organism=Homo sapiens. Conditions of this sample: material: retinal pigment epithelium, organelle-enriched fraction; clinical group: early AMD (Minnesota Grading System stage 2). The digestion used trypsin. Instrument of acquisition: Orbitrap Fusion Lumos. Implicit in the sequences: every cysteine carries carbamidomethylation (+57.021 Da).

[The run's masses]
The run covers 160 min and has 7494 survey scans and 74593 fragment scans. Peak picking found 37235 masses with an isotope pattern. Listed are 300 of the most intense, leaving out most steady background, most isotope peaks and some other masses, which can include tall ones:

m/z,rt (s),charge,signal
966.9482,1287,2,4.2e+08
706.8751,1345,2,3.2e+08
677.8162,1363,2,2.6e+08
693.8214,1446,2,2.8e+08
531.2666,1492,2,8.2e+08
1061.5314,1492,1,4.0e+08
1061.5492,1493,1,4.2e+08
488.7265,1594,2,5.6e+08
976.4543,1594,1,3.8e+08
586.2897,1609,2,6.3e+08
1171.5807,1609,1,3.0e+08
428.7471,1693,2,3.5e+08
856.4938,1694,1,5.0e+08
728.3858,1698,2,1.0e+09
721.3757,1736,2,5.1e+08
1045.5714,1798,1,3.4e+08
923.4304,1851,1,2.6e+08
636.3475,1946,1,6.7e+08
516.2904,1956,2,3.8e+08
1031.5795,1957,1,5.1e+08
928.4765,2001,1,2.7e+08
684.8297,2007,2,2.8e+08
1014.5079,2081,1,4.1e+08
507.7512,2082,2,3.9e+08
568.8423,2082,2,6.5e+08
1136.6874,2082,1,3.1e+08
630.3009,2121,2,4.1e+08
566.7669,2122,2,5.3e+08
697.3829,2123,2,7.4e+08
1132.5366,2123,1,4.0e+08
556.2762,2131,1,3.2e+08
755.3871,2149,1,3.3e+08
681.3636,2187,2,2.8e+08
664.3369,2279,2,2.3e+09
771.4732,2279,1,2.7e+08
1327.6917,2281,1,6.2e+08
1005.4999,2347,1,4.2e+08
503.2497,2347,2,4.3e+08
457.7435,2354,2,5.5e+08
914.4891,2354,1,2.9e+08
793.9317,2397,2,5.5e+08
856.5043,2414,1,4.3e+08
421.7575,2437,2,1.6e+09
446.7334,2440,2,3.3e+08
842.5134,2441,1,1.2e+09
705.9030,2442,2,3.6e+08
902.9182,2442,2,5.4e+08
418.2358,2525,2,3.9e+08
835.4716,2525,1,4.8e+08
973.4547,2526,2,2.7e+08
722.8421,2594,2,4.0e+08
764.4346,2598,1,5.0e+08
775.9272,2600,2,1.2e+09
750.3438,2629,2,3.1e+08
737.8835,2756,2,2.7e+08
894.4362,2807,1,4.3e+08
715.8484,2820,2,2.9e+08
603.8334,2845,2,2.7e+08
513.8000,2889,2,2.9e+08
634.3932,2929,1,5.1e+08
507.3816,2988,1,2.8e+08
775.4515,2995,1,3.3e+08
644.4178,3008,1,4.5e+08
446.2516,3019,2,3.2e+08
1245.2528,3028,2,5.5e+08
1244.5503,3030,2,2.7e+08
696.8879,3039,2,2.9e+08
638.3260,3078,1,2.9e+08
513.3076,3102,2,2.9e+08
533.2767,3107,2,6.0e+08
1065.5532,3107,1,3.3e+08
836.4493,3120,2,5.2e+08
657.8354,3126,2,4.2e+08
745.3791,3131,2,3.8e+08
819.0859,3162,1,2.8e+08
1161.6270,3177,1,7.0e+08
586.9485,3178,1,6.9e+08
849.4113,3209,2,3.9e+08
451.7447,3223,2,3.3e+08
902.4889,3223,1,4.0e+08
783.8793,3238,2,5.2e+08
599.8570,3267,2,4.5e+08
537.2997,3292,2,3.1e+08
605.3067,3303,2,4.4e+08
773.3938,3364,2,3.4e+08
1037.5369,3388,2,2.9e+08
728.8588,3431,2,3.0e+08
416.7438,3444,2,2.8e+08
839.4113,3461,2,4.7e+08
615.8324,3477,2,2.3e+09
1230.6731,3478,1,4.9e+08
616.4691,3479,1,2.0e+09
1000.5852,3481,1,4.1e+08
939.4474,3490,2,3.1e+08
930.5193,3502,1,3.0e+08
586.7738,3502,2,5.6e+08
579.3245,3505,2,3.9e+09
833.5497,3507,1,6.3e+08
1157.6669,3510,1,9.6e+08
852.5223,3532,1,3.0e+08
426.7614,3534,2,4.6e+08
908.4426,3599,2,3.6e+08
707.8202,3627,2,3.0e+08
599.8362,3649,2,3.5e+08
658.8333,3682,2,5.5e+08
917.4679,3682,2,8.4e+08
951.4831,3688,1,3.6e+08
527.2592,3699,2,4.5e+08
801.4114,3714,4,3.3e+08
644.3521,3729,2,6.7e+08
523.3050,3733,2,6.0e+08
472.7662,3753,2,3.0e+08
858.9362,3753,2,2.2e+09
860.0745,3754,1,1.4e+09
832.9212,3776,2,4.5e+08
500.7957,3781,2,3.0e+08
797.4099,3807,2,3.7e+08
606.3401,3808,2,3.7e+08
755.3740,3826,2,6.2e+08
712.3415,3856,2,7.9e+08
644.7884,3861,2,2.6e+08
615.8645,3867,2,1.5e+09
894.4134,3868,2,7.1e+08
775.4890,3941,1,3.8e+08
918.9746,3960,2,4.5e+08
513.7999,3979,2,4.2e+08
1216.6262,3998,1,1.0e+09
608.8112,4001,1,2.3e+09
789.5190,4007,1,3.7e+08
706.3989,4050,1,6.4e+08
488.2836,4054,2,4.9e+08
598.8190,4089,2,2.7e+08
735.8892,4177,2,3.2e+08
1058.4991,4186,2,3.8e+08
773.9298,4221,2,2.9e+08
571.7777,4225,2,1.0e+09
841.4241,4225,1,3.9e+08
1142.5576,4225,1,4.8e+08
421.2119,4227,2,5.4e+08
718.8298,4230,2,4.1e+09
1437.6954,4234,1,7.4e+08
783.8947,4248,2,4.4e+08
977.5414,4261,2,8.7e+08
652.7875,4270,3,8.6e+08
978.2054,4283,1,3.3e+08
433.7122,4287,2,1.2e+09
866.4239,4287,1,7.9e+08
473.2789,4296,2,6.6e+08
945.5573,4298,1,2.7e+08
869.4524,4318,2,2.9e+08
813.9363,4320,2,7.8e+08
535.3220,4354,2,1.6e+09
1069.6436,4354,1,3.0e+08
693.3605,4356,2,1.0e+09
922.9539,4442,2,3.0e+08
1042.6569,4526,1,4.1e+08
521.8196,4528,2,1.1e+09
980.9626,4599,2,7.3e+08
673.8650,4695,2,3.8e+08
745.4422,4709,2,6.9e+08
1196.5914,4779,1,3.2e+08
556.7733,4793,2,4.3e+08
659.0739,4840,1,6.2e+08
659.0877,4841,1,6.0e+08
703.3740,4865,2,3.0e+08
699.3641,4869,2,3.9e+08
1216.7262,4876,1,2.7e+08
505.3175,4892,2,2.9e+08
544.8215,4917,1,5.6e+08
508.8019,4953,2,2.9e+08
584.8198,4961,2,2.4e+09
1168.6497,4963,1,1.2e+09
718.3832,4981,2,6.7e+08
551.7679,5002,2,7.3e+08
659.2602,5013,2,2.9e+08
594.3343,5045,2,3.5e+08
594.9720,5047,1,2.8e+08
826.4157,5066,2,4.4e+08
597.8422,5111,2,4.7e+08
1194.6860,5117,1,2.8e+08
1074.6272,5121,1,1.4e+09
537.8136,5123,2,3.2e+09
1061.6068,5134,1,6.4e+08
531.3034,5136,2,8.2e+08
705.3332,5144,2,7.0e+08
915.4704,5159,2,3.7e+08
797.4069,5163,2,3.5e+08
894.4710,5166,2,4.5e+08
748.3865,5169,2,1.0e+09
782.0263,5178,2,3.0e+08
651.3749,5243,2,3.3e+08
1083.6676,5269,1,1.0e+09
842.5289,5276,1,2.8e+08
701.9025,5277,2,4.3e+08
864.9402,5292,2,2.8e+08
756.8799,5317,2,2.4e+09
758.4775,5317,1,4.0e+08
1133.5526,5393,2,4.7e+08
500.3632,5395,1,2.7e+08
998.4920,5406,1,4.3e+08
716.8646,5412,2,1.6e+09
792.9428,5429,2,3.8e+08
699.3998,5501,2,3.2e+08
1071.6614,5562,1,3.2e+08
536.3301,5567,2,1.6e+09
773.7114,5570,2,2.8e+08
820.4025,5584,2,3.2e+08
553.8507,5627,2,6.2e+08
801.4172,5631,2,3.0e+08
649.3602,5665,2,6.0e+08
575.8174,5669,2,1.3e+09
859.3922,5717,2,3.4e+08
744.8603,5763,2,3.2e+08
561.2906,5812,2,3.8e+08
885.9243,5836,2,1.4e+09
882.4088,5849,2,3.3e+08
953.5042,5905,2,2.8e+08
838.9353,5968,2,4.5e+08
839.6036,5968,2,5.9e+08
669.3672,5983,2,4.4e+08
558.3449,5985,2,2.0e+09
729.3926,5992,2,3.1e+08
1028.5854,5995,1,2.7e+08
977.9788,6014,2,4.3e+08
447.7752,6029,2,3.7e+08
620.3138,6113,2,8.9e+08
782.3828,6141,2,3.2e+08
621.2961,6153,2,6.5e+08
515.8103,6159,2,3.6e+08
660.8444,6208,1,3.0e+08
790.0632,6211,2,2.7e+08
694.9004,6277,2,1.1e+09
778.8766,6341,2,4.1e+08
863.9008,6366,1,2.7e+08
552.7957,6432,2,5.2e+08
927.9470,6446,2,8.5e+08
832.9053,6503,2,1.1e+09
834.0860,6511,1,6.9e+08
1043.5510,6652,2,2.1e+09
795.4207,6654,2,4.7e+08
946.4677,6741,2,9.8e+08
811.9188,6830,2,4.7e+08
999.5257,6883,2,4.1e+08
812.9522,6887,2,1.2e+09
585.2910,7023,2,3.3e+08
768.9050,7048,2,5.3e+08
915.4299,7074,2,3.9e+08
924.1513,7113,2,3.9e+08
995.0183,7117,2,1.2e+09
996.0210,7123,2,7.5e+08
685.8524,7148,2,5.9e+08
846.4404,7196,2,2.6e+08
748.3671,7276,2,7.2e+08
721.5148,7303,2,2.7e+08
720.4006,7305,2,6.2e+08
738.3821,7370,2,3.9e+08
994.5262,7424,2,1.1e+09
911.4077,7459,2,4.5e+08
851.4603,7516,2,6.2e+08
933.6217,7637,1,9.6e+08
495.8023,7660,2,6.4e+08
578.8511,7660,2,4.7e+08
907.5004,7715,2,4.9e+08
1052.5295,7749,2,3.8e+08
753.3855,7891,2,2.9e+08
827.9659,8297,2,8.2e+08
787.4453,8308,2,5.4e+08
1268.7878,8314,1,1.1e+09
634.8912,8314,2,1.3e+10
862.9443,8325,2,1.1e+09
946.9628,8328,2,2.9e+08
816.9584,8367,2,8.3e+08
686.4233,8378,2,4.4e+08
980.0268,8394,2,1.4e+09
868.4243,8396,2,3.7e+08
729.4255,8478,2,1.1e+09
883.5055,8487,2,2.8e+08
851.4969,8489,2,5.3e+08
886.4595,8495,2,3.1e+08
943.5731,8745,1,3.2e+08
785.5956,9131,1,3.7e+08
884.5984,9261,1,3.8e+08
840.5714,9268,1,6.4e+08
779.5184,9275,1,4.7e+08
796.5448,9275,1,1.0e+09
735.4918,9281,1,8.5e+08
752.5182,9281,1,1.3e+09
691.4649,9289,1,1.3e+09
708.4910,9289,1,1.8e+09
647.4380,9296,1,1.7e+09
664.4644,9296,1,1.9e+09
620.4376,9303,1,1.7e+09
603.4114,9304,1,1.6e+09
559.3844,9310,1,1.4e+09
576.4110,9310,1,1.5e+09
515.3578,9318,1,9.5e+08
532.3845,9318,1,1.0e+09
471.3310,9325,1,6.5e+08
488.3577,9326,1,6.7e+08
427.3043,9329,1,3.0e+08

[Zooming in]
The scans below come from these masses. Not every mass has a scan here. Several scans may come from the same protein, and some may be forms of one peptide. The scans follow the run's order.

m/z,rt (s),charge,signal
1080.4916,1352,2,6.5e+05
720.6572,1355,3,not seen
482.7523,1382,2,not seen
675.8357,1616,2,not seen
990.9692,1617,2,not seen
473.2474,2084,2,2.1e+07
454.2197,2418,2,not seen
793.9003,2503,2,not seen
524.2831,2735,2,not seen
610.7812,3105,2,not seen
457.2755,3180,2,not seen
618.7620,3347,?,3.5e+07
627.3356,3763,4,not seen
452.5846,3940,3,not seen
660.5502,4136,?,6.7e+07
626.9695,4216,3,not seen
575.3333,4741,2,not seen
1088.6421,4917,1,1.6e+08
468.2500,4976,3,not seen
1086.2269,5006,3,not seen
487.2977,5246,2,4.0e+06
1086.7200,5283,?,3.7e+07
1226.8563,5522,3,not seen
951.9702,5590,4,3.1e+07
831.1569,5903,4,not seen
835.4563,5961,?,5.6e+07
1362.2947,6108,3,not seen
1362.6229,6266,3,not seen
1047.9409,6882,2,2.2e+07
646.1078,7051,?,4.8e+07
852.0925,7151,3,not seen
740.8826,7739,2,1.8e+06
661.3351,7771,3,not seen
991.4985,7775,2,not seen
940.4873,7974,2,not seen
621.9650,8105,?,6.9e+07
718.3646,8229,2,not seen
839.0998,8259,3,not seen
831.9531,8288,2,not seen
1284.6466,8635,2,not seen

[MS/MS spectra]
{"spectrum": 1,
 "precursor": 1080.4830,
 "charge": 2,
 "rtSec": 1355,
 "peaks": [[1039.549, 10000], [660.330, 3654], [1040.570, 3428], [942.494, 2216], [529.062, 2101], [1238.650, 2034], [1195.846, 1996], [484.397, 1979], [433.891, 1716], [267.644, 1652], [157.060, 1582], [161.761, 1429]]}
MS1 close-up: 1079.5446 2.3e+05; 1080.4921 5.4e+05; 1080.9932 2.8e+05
Identified fragments:
y6 660.33
y9 942.49
y10 1039.55
y12 1238.65
Sequence: CNTGSEGSEAQPPGKPSTEAR [0.60]
From: Membrane-associated phosphatidylinositol transfer protein 1 (PITPNM1, O00562), if the peptide is right

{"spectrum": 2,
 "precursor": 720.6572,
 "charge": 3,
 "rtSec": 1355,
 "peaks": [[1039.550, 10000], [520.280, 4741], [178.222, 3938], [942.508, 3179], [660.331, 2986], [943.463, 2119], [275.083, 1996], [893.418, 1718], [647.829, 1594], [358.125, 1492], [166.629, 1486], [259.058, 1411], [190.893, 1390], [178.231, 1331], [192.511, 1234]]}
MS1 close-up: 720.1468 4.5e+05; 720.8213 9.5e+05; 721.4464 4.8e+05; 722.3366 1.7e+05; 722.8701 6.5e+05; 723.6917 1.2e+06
Identified fragments:
b2 275.08
b3-H2O 358.13
y10++ 520.28
y6 660.33
y9 942.51
y19++ 943.46
y10 1039.55
Sequence: CNTGSEGSEAQPPGKPSTEAR [0.60]
From: Membrane-associated phosphatidylinositol transfer protein 1 (PITPNM1, O00562), if the peptide is right

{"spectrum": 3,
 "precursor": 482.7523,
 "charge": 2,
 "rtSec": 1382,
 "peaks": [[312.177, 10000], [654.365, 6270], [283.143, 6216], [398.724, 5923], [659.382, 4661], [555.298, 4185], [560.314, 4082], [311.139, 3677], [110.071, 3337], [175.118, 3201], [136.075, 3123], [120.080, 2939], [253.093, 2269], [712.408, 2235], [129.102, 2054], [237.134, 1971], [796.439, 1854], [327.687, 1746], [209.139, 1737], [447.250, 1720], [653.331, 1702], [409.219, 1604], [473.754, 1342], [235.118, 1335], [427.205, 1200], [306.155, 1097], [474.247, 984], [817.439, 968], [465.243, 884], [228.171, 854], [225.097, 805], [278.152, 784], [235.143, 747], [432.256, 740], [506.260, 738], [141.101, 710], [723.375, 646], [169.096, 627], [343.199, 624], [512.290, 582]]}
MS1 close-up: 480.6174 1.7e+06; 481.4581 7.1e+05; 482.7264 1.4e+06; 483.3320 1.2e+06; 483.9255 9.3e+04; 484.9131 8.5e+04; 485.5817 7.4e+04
Identified fragments:
H immonium 110.07
F immonium 120.08
Y immonium 136.08
y1 175.12
int DH-CO 225.10
int VK 228.17
int DH 253.09
y4++ 278.15
a2 283.14
b2 311.14
y2 312.18
y5++ 327.69
int VKD 343.20
y6++ 409.22
y3 427.21
parent-H2O++ 473.75
int YVKD 506.26
y4 555.30
b5 653.33
y5 654.37
y6 817.44
Sequence: FYVKDHR [0.99]
From: CDGSH iron-sulfur domain-containing protein 1 (CISD1, Q9NZ45)

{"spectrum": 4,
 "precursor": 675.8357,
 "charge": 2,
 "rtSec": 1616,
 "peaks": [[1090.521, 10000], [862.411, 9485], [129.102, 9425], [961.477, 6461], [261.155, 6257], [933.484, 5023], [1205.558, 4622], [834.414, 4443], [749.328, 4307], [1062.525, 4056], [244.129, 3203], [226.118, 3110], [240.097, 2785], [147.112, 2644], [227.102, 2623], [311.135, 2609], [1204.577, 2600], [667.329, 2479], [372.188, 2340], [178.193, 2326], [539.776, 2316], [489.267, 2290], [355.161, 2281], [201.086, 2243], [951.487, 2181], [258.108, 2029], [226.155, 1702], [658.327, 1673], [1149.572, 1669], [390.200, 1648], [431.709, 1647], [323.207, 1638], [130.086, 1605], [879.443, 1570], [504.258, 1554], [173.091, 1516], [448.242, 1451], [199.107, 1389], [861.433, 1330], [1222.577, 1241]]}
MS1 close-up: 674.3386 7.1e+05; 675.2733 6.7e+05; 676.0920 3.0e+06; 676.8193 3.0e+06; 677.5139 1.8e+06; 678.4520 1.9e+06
Identified fragments:
y1-H2O 129.10
y1-NH3 130.09
y1 147.11
y2-NH3 244.13
y2 261.16
y3-H2O 372.19
y3 390.20
b8++ 431.71
y4 489.27
parent-NH3++ 667.33
b7 749.33
a8 834.41
b8 862.41
a9 933.48
b9 961.48
a10 1062.53
b10 1090.52
b11 1204.58
Sequence: SRDMTTGIVENK [0.90]
From: Guanine nucleotide-binding protein G(z) subunit alpha (GNAZ, P19086)

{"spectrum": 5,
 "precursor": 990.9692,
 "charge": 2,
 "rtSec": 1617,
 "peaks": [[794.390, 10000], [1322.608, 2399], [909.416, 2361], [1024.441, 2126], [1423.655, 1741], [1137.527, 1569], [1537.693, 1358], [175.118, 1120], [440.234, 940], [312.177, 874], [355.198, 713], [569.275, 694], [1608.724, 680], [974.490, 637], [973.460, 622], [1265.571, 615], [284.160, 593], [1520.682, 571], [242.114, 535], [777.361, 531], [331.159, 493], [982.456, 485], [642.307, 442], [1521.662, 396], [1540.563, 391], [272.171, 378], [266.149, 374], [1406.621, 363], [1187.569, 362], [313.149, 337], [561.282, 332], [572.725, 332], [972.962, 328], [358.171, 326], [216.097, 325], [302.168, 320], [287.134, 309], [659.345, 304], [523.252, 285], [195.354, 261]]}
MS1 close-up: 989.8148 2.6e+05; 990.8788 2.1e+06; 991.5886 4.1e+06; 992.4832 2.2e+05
Identified fragments:
y1 175.12
int NT 216.10
b3-H2O 284.16
int ANT 287.13
b3 302.17
y2 312.18
int STAA 331.16
b4-H2O 355.20
int TAAN 358.17
y3 440.23
y4 569.28
b7-NH3 642.31
y6-NH3 777.36
y6 794.39
y7 909.42
parent-NH3++ 982.46
y8 1024.44
y9 1137.53
y10 1265.57
y11 1322.61
y12-NH3 1406.62
y12 1423.66
y13-NH3 1520.68
y13 1537.69
y14 1608.72
Sequence: LSTAANTGQIDDPQEQHR [0.99]
From: Solute carrier family 41 member 3 (SLC41A3, Q96GZ6)

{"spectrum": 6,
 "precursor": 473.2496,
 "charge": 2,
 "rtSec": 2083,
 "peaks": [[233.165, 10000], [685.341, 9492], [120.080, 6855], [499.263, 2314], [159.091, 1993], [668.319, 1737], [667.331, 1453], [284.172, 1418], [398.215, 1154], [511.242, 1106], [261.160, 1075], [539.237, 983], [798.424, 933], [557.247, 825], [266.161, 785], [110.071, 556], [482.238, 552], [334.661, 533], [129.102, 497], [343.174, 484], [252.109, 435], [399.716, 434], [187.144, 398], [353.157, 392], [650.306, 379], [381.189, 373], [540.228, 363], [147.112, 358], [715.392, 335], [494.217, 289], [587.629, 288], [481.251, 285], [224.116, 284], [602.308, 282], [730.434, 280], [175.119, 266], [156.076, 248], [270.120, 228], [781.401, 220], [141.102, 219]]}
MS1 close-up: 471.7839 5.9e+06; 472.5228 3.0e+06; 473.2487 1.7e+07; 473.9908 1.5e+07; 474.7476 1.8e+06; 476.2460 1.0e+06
Identified fragments:
H immonium 110.07
F immonium 120.08
y1-H2O 129.10
y1 147.11
W immonium 159.09
int NH-CO 224.12
a2 233.17
int NH 252.11
b2 261.16
y2-H2O 266.16
y2 284.17
y5-NH3++ 334.66
y5++ 343.17
int TNH 353.16
y3-NH3 381.19
y3 398.22
y6++ 399.72
y4-H2O 481.25
y4-NH3 482.24
y4 499.26
int WTNH 539.24
y5-H2O 667.33
y5-NH3 668.32
y5 685.34
y6-NH3 781.40
y6 798.42
Sequence: FIWTNHK [0.99]
From: NADH dehydrogenase [ubiquinone] 1 alpha subcomplex subunit 12 (NDUFA12, Q9UI09)

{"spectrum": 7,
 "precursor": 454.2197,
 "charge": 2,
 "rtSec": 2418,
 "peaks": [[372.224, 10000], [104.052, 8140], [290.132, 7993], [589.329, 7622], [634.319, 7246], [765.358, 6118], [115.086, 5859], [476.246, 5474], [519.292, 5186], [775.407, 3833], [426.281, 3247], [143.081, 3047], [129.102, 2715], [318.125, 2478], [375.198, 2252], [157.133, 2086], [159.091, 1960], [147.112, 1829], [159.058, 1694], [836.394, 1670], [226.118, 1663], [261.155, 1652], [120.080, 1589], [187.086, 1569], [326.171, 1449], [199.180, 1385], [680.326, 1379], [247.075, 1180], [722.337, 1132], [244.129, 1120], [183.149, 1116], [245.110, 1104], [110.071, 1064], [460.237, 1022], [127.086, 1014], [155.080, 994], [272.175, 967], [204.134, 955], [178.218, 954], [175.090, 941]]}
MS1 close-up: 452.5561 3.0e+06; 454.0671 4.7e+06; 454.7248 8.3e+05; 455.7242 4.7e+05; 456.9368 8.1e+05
Identified fragments:
M immonium 104.05
a2 115.09
F immonium 120.08
int PG-CO 127.09
y1-H2O 129.10
b2 143.08
y1 147.11
int PG 155.08
int PGA 226.12
int MD 247.08
y4 372.22
y5 519.29
y6 634.32
y7 765.36
y8 836.39
Sequence: AAMDFPGAK [0.99]
From: Aminomethyltransferase, mitochondrial (AMT, P48728)
Likely interfering peptide: MWITNGGK (2+), giving y2 204.13, y3 261.16, b2 318.13, y4 375.20, y5 476.25, y6 589.33, y7 775.41

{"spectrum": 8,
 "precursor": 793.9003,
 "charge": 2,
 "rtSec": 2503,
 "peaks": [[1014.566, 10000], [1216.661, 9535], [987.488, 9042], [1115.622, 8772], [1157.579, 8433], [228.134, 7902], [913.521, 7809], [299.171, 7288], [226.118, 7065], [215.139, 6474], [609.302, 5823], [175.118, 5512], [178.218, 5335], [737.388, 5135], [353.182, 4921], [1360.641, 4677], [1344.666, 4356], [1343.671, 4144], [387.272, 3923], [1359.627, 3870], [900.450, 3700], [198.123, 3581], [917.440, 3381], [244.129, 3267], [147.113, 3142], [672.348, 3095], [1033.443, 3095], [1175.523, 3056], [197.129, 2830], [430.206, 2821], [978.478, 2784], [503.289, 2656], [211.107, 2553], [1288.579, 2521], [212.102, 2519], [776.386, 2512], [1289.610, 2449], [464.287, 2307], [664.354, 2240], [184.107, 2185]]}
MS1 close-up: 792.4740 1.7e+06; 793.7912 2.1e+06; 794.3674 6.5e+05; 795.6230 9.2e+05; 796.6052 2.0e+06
Identified fragments:
y1 175.12
b2-H2O 226.12
b2 244.13
b3 430.21
y5 609.30
y11++ 672.35
y6 737.39
y7 900.45
y8 987.49
y10 1157.58
y11 1343.67
y11 M+1 1344.67
Sequence: DKWGLSYKPSYSR [0.99]
From: Bridge-like lipid transfer protein family member 1 (BLTP1, Q2LD37)

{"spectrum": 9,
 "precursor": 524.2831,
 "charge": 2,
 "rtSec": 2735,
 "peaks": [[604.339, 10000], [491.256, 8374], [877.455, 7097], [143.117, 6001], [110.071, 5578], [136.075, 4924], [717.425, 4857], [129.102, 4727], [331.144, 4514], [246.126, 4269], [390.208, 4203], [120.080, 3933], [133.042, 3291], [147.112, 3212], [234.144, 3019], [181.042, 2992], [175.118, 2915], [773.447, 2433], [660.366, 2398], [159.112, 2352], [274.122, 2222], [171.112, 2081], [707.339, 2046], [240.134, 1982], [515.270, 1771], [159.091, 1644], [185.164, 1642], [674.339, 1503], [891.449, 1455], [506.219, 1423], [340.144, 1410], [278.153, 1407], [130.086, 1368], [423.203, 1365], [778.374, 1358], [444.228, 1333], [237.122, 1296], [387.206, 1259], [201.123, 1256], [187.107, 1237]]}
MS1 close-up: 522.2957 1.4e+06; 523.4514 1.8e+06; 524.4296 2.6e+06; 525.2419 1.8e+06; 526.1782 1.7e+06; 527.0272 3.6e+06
Identified fragments:
C(cam) immonium 133.04
a2 143.12
b2 171.11
y1 175.12
int CL-CO 246.13
int CL 274.12
b3 331.14
int CLL 387.21
y4 390.21
b4 444.23
y5 491.26
y6 604.34
y7 717.43
y8 877.46
Sequence: AVCLLTGASR [0.99]
From: Sepiapterin reductase (SPR, P35270)

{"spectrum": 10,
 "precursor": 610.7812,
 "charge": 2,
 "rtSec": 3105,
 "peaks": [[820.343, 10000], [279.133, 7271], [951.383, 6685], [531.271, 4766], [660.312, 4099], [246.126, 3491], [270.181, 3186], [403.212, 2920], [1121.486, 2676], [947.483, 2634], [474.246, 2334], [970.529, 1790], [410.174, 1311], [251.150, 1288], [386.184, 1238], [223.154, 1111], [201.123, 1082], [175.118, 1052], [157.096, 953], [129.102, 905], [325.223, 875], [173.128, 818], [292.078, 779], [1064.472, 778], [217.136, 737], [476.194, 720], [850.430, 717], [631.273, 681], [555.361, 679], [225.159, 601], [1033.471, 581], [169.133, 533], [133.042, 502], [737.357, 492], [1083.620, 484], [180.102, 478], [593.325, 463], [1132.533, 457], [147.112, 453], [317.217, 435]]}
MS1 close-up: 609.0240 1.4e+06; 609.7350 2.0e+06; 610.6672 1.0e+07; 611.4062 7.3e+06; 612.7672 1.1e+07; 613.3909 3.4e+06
Identified fragments:
a2 129.10
C(cam) immonium 133.04
b2 157.10
y1 175.12
b3 270.18
int MC 292.08
y3-NH3 386.18
y3 403.21
y4 474.25
y8++ 476.19
y5 531.27
y6 660.31
y7 820.34
y8 951.38
y9 1064.47
y10 1121.49
Sequence: VGLMCEGAPMR [0.99]
From: Aminomethyltransferase, mitochondrial (AMT, P48728)

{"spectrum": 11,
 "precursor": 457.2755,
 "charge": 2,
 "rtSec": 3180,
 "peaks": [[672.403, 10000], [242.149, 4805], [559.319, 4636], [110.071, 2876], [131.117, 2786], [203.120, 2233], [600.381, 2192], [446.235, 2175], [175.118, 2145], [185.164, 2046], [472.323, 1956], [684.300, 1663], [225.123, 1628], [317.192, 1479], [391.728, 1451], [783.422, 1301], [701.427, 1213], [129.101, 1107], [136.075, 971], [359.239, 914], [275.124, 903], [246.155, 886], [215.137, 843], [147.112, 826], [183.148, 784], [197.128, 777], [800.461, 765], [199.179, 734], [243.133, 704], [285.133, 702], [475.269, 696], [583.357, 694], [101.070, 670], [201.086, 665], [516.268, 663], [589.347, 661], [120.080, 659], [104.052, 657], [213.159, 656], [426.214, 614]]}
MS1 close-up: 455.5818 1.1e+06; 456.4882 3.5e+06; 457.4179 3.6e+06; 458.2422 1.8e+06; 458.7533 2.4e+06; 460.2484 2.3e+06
Identified fragments:
Q immonium 101.07
y1 175.12
int EA 201.09
int LE-CO 215.14
b2-NH3 225.12
b2 242.15
int LE 243.13
y2 246.16
y3 317.19
y7-H2O++ 391.73
y4 446.24
y5 559.32
y6 672.40
y7 800.46
Sequence: LQILEAAR [0.99]
From: F-box/LRR-repeat protein 2 (FBXL2, Q9UKC9)

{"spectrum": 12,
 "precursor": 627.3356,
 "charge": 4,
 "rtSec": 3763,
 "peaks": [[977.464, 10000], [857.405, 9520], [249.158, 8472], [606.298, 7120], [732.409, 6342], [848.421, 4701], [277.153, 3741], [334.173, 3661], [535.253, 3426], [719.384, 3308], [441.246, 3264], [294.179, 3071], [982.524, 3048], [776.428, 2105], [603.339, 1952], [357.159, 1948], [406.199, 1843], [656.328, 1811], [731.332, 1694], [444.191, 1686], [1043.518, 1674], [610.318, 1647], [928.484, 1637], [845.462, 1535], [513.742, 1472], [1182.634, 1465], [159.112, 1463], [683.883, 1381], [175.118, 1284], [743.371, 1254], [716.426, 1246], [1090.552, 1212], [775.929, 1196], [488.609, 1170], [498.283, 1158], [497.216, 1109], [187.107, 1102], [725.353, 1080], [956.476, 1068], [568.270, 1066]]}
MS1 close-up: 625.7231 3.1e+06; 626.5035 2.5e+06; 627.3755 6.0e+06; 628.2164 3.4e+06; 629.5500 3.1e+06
Identified fragments:
a2 159.11
b2 187.11
y15+++ 488.61
b10-NH3++ 513.74
y7 603.34
b12++ 606.30
b6 656.33
y14++ 683.88
y8 716.43
b7-H2O 725.35
y15++ 732.41
b7 743.37
y16++ 775.93
y16++ M+1 776.43
y9 845.46
b8 857.41
a9 928.48
b9 956.48
y10 982.52
b10 1043.52
y12 1182.63
Sequence: SVRPTDSNVSPAISIHEIGAVGATK [0.99]
From: Phosphorylase b kinase regulatory subunit alpha, skeletal muscle isoform (PHKA1, P46020)

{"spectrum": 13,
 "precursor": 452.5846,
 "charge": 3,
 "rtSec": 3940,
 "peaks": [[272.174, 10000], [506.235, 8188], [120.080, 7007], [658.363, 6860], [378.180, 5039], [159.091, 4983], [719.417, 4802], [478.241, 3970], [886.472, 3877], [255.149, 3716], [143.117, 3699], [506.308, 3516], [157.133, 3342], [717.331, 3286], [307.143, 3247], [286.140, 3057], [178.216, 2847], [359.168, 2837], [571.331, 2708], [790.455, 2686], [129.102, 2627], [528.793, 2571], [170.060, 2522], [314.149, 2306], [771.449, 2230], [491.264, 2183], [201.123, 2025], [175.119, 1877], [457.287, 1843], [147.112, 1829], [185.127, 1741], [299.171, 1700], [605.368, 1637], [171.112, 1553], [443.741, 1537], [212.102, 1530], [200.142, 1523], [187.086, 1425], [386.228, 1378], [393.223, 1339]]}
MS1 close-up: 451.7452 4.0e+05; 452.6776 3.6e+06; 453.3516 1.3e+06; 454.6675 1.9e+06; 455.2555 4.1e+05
Identified fragments:
W immonium 159.09
y1 175.12
y2-NH3 255.15
y2 272.17
int GLD 286.14
y7++ 386.23
y8++ 443.74
y4 457.29
y10++ 528.79
y5 571.33
y6 658.36
y7 771.45
y8 886.47
Sequence: WIGLDLSNGKPR [0.99]
From: T-complex protein 1 subunit alpha (TCP1, P17987)
Likely interfering peptide: RDSFPNFLACK (3+), giving y1 147.11, y2 307.14, b3 359.17, y3 378.18, y4 491.26, b4 506.24, b6 717.33

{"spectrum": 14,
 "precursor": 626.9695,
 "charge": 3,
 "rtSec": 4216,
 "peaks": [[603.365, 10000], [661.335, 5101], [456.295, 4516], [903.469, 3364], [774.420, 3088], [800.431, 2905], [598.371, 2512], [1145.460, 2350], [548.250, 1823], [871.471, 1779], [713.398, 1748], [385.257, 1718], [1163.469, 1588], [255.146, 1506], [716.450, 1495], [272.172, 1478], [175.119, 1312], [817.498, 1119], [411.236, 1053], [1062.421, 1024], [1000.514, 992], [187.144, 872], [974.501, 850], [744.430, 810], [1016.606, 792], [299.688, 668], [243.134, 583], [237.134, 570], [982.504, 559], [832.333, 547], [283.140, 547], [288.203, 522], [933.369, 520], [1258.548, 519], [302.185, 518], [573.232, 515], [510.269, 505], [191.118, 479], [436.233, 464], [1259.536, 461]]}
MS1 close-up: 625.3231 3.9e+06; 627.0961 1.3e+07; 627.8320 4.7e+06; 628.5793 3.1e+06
Identified fragments:
y1 175.12
y2-NH3 255.15
y2 272.17
y5++ 302.19
y3 385.26
y4 456.30
b11-H2O++ 573.23
y5 603.37
y6 716.45
y7 817.50
b8 832.33
b9 933.37
b10 1062.42
b11-H2O 1145.46
b11 1163.47
b12-H2O 1258.55
b12-NH3 1259.54
Sequence: GGSSYNHETETIFALPR [0.99]
From: Bridge-like lipid transfer protein family member 1 (BLTP1, Q2LD37)

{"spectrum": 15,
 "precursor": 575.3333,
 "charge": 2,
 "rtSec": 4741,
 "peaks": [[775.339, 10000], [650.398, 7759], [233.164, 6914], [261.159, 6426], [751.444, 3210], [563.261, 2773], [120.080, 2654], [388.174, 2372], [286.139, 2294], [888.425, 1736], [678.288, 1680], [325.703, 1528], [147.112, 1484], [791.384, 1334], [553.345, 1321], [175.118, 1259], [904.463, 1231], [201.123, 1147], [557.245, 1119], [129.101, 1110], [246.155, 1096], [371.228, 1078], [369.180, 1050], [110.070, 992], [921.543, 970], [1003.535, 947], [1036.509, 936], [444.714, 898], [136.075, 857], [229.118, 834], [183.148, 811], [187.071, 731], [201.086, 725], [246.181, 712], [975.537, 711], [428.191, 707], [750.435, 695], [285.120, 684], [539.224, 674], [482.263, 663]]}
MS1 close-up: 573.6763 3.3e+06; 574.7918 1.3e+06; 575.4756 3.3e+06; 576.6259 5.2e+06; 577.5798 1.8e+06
Identified fragments:
y1 175.12
a2 201.12
b2 229.12
b3 286.14
y6++ 325.70
b5-H2O 482.26
y5 553.35
y6 650.40
y7 751.44
y9 921.54
b10 975.54
Sequence: LDGLTPPALPR [0.99]
From: Protein-cysteine N-palmitoyltransferase HHAT (HHAT, Q5VTY9)
Likely interfering peptide: LFLPDGMEAR (2+), giving y2 246.16, b2 261.16, y5 563.26, y6 678.29, y7 775.34, y8 888.43

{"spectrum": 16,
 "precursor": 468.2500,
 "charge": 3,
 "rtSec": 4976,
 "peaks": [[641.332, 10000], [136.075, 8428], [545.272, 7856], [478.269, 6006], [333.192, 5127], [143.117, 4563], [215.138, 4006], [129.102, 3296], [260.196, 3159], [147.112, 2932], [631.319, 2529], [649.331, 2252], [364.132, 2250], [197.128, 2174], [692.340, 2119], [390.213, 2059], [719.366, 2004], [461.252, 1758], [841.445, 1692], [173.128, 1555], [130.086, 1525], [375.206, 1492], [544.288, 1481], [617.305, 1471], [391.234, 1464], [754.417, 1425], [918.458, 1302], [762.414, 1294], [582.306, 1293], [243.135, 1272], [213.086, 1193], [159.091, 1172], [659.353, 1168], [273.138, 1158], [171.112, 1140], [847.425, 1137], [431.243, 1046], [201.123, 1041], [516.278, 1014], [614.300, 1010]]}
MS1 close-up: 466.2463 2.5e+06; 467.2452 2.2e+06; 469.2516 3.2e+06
Identified fragments:
y1-H2O 129.10
y1-NH3 130.09
Y immonium 136.08
y1 147.11
int SL-CO 173.13
int SL 201.12
y2 260.20
b5-NH3++ 273.14
b3 390.21
y3 391.23
b4 461.25
y4 478.27
b5-H2O 544.29
b5-NH3 545.27
b6-H2O 631.32
y5 641.33
b6 649.33
y6 754.42
b7 762.41
y7 841.45
Sequence: KNFATSLYSMIK [0.99]
From: Annexin A5 (ANXA5, P08758)

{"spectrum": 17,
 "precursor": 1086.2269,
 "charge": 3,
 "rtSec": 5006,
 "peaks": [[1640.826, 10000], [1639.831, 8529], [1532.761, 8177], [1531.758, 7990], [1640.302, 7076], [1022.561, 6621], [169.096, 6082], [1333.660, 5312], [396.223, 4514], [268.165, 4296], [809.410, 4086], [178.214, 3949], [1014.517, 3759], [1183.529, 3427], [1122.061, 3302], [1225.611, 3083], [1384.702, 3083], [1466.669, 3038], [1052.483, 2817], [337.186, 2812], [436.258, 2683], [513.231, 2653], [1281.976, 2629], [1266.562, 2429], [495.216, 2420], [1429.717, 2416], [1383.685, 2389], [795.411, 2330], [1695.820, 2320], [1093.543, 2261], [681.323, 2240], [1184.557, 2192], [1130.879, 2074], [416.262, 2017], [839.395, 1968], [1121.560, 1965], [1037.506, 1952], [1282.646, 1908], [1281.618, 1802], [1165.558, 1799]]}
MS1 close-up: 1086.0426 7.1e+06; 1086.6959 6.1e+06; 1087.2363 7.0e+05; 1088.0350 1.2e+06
Identified fragments:
int GLP 268.17
y4 416.26
b15++ 809.41
y10 1014.52
y21++ 1022.56
b13 1383.69
y28-NH3++ 1384.70
y15 1429.72
b31-H2O++ 1532.76
Sequence: RLDSCGKPGELGLPHPLSTGGLPVASEDGALR [0.60]
From: Solute carrier family 41 member 3 (SLC41A3, Q96GZ6), if the peptide is right

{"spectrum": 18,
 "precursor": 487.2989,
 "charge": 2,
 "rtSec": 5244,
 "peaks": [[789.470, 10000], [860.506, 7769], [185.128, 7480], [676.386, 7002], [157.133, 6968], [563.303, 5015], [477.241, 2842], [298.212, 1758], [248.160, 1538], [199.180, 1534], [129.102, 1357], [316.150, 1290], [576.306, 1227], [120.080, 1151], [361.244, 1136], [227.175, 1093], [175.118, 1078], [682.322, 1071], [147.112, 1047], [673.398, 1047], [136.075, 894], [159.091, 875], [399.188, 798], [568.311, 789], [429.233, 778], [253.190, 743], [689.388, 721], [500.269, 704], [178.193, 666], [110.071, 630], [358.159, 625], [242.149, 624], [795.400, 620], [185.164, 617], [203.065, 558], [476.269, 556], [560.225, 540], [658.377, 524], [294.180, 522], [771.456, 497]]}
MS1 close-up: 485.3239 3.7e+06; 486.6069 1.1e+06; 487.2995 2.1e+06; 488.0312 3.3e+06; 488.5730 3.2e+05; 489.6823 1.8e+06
Identified fragments:
y1-H2O 129.10
y1 147.11
a2 157.13
b2 185.13
int LI-CO 199.18
int LI 227.18
b3 298.21
int VTD 316.15
y5 563.30
y6-H2O 658.38
y6 676.39
y7-H2O 771.46
y7 789.47
y8 860.51
Sequence: IALITVTDK [0.98]
From: Protocadherin-11 X-linked (PCDH11X, Q9BZA7) (or a close relative)

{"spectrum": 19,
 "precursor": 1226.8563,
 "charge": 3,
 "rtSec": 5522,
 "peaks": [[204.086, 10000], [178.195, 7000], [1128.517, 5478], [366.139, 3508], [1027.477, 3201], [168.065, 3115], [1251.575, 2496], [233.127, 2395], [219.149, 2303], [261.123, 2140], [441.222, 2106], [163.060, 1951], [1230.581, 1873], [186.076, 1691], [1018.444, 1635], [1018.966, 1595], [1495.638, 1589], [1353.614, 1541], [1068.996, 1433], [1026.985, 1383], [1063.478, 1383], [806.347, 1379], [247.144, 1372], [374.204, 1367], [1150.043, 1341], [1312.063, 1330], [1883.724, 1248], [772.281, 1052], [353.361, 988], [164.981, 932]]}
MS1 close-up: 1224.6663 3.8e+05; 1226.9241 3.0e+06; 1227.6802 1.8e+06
Identified fragments:
ox HexNAc-2H2O 168.07
ox HexNAc-H2O 186.08
ox HexNAc 204.09
a2 219.15
b2 247.14
int PY 261.12
ox HexHexNAc 366.14
y3 441.22
y6 806.35
y18-NH3++ 1018.44
y18++ 1026.99
y9 1063.48
Y0++ 1150.04
Y1++ 1251.58
Sequence: VFPYISAMVNN(HexNAc2Hex6)GSLSYDHER picked at isotope +1 [0.90]
From: VIP36-like protein (LMAN2L, Q9H0V9)

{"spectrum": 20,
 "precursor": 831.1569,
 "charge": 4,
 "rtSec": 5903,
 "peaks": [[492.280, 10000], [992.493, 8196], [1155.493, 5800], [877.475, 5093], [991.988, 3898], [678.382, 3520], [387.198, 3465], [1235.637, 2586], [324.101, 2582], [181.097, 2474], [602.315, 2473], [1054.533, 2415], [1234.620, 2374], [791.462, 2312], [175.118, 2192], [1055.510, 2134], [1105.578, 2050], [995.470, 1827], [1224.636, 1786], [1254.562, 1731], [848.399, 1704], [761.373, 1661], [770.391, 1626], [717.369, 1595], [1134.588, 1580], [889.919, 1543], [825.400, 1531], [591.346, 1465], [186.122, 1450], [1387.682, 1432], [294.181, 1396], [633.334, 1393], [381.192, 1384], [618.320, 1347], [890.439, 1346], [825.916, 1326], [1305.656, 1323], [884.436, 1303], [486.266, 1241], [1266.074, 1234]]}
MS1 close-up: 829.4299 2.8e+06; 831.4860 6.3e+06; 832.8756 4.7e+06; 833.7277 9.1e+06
Identified fragments:
y2 294.18
y4 492.28
y5 591.35
b11++ 618.32
y11-NH3++ 633.33
b6 678.38
b13++ 717.37
b7 791.46
b15++ 825.40
b16++ 889.92
y18++ 995.47
b10 1134.59
b11 1235.64
b23++ 1266.07
Sequence: SSLHRPLDLDTPTSEESSSSFEQLSVPTFK [0.90]
From: Bridge-like lipid transfer protein family member 1 (BLTP1, Q2LD37)

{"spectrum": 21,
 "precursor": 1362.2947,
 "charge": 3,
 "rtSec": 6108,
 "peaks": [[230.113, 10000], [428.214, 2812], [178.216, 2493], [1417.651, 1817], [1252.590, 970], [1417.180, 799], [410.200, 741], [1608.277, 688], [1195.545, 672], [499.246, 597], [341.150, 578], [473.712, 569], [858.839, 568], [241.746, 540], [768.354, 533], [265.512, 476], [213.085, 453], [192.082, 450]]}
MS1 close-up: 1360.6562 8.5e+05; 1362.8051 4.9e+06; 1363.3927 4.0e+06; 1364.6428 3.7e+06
Identified fragments:
y2-NH3 213.09
y2 230.11
y4-H2O 410.20
y4 428.21
y5 499.25
y13 1195.55
y14 1252.59
b26++ 1417.18
Sequence: WQNKDDQGSTVGNGDQHPLGLDEDLLGPGVAEGEGAPTPN [0.60]
From: Phosphatidylserine synthase 2 (PTDSS2, Q9BVG9), if the peptide is right

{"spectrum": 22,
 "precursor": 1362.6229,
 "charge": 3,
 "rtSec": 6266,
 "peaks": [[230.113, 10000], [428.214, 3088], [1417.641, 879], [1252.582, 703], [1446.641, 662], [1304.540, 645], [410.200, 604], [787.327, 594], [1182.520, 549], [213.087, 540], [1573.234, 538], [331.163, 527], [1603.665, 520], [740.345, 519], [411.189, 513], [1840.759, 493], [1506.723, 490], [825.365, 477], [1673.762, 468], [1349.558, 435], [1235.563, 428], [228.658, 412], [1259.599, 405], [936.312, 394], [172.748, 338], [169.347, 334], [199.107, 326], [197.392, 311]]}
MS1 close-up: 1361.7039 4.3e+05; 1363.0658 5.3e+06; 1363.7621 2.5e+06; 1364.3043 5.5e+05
Identified fragments:
int PT 199.11
y2-NH3 213.09
y2 230.11
y3 331.16
y4-H2O 410.20
y4-NH3 411.19
y4 428.21
b6 787.33
b22++ 1182.52
y14-NH3 1235.56
y14 1252.58
b24++ 1304.54
b26++ 1417.64
b15 1603.67
Sequence: WQNKDDQGSTVGN(deam)GDQHPLGLDEDLLGPGVAEGEGAPTPN [0.50]
From: Phosphatidylserine synthase 2 (PTDSS2, Q9BVG9), if the peptide is right

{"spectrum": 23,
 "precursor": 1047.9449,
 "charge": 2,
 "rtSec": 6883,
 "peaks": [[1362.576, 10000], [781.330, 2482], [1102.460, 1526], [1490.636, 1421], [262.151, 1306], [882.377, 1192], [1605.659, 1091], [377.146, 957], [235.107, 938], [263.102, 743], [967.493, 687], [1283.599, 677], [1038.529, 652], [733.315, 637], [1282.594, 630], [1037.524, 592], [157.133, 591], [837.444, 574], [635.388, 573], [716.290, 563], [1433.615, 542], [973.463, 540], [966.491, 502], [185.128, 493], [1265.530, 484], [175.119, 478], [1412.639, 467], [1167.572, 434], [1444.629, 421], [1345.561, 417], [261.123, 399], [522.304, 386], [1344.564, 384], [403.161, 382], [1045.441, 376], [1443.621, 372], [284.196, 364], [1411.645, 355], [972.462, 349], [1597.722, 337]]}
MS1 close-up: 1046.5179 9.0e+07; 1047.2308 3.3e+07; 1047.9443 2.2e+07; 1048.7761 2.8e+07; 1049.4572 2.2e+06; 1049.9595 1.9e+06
Identified fragments:
y1 175.12
a2 235.11
int PY 261.12
y2 262.15
b2 263.10
b3 377.15
b7-NH3 716.29
b7 733.32
y6 781.33
y7 882.38
y8 1045.44
y9 1102.46
y10 1265.53
y11-H2O 1344.56
y11-NH3 1345.56
y11 1362.58
y12 1433.62
y13 1490.64
y14 1605.66
Sequence: DFNLDGAPYGYTPFCDSR [0.99]
From: UDP-glucose:glycoprotein glucosyltransferase 1 (UGGT1, Q9NYU2)

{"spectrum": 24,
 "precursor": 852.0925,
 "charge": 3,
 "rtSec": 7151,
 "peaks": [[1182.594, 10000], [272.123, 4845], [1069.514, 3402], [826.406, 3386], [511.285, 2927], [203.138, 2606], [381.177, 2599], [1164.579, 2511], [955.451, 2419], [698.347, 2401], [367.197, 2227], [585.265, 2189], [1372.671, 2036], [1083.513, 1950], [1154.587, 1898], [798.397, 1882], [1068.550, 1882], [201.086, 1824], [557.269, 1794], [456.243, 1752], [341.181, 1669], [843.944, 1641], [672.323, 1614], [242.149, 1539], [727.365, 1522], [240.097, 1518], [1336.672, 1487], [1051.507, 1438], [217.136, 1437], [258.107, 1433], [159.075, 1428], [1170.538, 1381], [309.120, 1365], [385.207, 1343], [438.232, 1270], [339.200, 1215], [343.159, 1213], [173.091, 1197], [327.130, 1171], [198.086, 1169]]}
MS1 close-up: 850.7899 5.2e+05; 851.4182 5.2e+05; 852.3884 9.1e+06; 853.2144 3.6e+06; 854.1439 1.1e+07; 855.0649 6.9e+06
Identified fragments:
int AS 159.08
a2 173.09
b2 201.09
y2 203.14
int QE-H2O 240.10
int LQ 242.15
int QE 258.11
b3 272.12
int PDK 341.18
b4-H2O 367.20
int PGPE 381.18
b4 385.21
b5-H2O 438.23
b5 456.24
int PDKGL 511.29
int PGPEGF 585.27
b7 672.32
b11-H2O 1051.51
b11 1069.51
b12-H2O 1164.58
b12 1182.59
b14 1336.67
y13 1372.67
Sequence: EAALASEPDKGLPGPEGFLQEQSAI [0.90]
From: Transmembrane protein 98 (TMEM98, Q9Y2Y6)

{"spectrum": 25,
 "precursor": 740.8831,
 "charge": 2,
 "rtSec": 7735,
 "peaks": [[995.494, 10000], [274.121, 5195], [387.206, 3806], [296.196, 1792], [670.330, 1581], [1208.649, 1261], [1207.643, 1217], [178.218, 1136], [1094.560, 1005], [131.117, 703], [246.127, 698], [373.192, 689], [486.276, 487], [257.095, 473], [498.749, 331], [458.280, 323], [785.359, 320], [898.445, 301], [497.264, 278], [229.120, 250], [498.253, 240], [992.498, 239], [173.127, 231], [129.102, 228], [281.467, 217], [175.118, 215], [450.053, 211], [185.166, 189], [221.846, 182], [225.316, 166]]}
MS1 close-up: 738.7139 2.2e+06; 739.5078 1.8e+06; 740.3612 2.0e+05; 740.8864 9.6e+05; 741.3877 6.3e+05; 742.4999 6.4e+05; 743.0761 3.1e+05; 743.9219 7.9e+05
Identified fragments:
y1 175.12
int LD 229.12
a2 246.13
b2 274.12
int CLV 373.19
b3 387.21
a4 458.28
b4 486.28
y8++ 498.25
y5 670.33
y6 785.36
y7 898.45
y8 995.49
y9 1094.56
y10 1207.64
y10 M+1 1208.65
Sequence: ICLVPLDAFNYR [0.99]
From: Leucine-rich repeat transmembrane protein FLRT2 (FLRT2, O43155)

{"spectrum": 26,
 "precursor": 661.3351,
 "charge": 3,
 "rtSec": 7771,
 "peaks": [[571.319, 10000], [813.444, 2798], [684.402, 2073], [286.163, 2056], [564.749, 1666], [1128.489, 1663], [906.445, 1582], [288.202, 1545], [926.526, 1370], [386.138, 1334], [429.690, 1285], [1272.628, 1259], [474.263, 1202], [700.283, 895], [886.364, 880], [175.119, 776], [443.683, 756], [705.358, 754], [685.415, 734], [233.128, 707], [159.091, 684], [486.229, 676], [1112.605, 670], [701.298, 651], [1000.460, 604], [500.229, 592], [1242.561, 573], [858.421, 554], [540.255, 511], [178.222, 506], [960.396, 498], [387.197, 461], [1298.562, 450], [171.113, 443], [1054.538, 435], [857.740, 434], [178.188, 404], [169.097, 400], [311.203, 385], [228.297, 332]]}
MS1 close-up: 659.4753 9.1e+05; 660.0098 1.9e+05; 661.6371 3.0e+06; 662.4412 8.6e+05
Identified fragments:
W immonium 159.09
int PA 169.10
b2 171.11
y1 175.12
y5++ 286.16
y2 288.20
y4 474.26
int PASFH 540.26
y5 571.32
y6 684.40
int PASFHC 700.28
y11++ 705.36
y7 813.44
y15++ 906.45
y8 926.53
y9 1112.61
y10 1272.63
Sequence: GLPASFHCWLELPGELR [0.99]
From: Plexin-B3 (PLXNB3, Q9ULL4)

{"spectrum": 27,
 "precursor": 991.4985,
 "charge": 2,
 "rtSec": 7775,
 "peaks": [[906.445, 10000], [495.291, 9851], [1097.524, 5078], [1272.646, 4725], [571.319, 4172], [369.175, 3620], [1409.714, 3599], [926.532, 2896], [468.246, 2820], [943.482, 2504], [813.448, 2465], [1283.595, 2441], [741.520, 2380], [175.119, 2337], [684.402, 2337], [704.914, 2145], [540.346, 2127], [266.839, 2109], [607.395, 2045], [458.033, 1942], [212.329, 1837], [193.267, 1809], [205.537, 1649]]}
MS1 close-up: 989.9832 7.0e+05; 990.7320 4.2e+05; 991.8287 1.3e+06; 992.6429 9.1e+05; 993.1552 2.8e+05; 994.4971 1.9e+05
Same neutral mass as scan 26, at another charge and at about the same time. The peaks in common include that scan's y1, y5, y6, y7, y8, y10 and y15++.
Identified fragments:
y1 175.12
y5 571.32
y6 684.40
y7 813.45
y15++ 906.45
y8 926.53
y10 1272.65
y11 1409.71
Sequence: GLPASFHCWLELPGELR [0.99]
From: Plexin-B3 (PLXNB3, Q9ULL4)

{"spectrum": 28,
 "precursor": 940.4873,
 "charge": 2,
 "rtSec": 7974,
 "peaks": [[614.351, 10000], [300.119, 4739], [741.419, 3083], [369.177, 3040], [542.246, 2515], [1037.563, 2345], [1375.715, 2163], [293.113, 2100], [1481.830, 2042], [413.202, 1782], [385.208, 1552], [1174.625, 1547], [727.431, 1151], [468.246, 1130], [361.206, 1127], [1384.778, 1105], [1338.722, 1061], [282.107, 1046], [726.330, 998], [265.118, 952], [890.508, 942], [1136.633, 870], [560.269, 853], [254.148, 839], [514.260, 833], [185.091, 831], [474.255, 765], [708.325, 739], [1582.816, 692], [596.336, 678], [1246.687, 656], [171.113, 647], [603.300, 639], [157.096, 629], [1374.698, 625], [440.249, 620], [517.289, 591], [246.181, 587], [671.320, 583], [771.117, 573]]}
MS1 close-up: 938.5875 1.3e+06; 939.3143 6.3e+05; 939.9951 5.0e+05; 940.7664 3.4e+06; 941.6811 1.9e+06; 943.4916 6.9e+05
Identified fragments:
a2 157.10
b2 185.09
y2 246.18
int PGV 254.15
b3-H2O 282.11
b3 300.12
y3 361.21
int PGVD 369.18
a4 385.21
b4 413.20
int PGVDV 468.25
y5 517.29
b5 542.25
y6-H2O 596.34
y6 614.35
b7-H2O 726.33
y7 727.43
y8 890.51
y9 1037.56
y10 1136.63
y12 1338.72
Sequence: PSDLETTVFYIPGVDVK [0.99]
From: Bridge-like lipid transfer protein family member 1 (BLTP1, Q2LD37)

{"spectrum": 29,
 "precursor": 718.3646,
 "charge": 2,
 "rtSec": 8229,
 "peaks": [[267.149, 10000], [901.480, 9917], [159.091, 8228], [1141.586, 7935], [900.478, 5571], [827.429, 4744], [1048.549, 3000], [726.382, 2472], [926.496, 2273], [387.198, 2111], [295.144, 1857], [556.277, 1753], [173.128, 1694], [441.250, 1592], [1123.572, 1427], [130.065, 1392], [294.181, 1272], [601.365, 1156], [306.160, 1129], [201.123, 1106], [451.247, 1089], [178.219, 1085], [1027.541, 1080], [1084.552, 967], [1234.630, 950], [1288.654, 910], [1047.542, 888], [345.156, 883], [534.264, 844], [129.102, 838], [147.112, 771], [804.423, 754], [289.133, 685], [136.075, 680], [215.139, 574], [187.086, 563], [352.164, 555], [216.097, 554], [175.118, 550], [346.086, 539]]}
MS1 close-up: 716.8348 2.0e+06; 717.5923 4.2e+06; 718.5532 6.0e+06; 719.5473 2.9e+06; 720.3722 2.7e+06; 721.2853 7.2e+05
Identified fragments:
y1-H2O 129.10
y1 147.11
int TV-CO 173.13
int TV 201.12
int GGT 216.10
a2 267.15
y2 294.18
b2 295.14
b3 352.16
y3 441.25
y4 556.28
y6 726.38
y7 827.43
y8 926.50
y9 1027.54
y11-H2O 1123.57
y11 1141.59
y12 1288.65
Sequence: FFGGTVTGLDFFK [0.99]
From: Bridge-like lipid transfer protein family member 1 (BLTP1, Q2LD37)

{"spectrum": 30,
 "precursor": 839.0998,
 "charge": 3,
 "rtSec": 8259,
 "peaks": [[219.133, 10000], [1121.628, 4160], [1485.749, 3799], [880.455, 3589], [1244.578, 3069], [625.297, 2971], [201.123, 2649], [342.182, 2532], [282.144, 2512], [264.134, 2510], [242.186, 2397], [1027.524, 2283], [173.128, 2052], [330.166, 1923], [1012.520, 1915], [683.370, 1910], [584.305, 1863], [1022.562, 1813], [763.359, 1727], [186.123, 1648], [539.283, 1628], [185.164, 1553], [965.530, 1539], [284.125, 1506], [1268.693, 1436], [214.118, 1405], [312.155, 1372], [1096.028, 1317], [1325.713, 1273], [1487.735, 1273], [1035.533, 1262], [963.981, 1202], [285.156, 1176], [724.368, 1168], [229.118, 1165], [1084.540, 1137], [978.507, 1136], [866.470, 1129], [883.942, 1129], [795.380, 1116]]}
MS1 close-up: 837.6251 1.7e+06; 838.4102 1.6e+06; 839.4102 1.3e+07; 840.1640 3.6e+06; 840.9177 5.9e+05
Identified fragments:
int NV-CO 186.12
y2-H2O 201.12
int NV 214.12
y2 219.13
int VE 229.12
b2 242.19
int PAD 284.13
int VAN 285.16
y3-H2O 330.17
int PPF 342.18
int PADVGV 539.28
int PPFPAD 625.30
b8 866.47
b17-H2O++ 883.94
b9 965.53
y10-H2O 1012.52
b10 1022.56
b11 1121.63
b12 1268.69
b13 1325.71
b14 1485.75
Sequence: LKPPFPADVGVFGCPTTVANVETV [0.90]
From: NADH dehydrogenase [ubiquinone] flavoprotein 1, mitochondrial (NDUFV1, P49821)

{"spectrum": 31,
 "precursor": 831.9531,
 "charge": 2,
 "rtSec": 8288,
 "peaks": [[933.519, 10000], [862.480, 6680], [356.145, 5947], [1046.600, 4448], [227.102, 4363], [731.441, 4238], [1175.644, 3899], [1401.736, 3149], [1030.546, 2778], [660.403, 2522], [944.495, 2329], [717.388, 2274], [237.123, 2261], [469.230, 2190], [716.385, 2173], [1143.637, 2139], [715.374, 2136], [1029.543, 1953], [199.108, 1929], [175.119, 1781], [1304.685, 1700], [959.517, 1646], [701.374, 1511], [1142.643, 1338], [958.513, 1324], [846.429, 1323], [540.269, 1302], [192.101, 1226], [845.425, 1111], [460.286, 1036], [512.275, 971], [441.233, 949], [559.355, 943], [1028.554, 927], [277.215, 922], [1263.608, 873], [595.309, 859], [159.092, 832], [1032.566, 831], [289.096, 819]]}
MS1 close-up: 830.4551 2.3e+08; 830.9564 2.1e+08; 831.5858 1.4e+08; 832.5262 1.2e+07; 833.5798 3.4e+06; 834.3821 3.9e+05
Identified fragments: none made
Sequence: no reliable match

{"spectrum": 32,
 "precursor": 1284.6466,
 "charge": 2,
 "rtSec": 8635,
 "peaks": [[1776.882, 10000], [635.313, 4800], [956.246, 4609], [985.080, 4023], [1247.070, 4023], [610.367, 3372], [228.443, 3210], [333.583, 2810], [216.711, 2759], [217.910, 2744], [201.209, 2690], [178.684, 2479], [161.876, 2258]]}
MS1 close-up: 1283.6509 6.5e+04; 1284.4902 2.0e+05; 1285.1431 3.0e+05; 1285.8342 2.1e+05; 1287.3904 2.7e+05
Identified fragments:
y5 635.31
y14 1776.88
Sequence: FPSSFLLPDNWQLQFIPSEFR [0.60]
From: Alpha-1,2-mannosyltransferase ALG9 (ALG9, Q9H6U8), if the peptide is right

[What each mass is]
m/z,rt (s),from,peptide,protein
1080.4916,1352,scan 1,CNTGSEGSEAQPPGKPSTEAR (uncertain),"PITPNM1, if the peptide is right"
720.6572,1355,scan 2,CNTGSEGSEAQPPGKPSTEAR (uncertain),"PITPNM1, if the peptide is right"
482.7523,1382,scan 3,FYVKDHR,CISD1
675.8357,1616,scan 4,SRDMTTGIVENK,GNAZ
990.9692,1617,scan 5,LSTAANTGQIDDPQEQHR,SLC41A3
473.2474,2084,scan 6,FIWTNHK,NDUFA12
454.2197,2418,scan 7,AAMDFPGAK,AMT
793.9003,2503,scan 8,DKWGLSYKPSYSR,BLTP1
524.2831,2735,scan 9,AVCLLTGASR,SPR
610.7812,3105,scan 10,VGLMCEGAPMR,AMT
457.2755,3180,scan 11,LQILEAAR,FBXL2
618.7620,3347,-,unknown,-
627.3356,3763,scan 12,SVRPTDSNVSPAISIHEIGAVGATK,PHKA1
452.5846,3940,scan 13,WIGLDLSNGKPR,TCP1
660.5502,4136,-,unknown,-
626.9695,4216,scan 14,GGSSYNHETETIFALPR,BLTP1
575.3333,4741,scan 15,LDGLTPPALPR,HHAT
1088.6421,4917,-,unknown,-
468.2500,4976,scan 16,KNFATSLYSMIK,ANXA5
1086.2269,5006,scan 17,RLDSCGKPGELGLPHPLSTGGLPVASEDGALR (uncertain),"SLC41A3, if the peptide is right"
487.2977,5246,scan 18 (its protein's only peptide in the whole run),IALITVTDK,PCDH11X (or a close relative) (rests on one peptide)
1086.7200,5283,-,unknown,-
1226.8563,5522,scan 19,VFPYISAMVNN(HexNAc2Hex6)GSLSYDHER picked at isotope +1,LMAN2L
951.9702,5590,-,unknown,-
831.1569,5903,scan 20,SSLHRPLDLDTPTSEESSSSFEQLSVPTFK,BLTP1
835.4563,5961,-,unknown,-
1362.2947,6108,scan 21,WQNKDDQGSTVGNGDQHPLGLDEDLLGPGVAEGEGAPTPN (uncertain),"PTDSS2, if the peptide is right"
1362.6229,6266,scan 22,WQNKDDQGSTVGN(deam)GDQHPLGLDEDLLGPGVAEGEGAPTPN (uncertain),"PTDSS2, if the peptide is right"
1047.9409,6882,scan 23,DFNLDGAPYGYTPFCDSR,UGGT1
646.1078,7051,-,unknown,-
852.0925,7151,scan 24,EAALASEPDKGLPGPEGFLQEQSAI,TMEM98
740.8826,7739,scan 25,ICLVPLDAFNYR,FLRT2
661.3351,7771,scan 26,GLPASFHCWLELPGELR,PLXNB3
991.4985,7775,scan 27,GLPASFHCWLELPGELR,PLXNB3
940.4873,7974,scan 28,PSDLETTVFYIPGVDVK,BLTP1
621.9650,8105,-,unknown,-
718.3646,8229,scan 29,FFGGTVTGLDFFK,BLTP1
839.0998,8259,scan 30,LKPPFPADVGVFGCPTTVANVETV,NDUFV1
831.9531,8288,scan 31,unknown,-
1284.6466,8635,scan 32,FPSSFLLPDNWQLQFIPSEFR (uncertain),"ALG9, if the peptide is right"

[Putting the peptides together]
- Scans 7 and 10: 2 peptides of Aminomethyltransferase, mitochondrial (AMT, P48728). These scans cover residues 298-306 and 321-331 of its 403 residues.
- Scans 8, 14, 20, 28 and 29: 5 peptides of Bridge-like lipid transfer protein family member 1 (BLTP1, Q2LD37). These scans cover residues 1135-1147, 1528-1557, 3604-3616, 3866-3882 and 4798-4814 of its 5005 residues.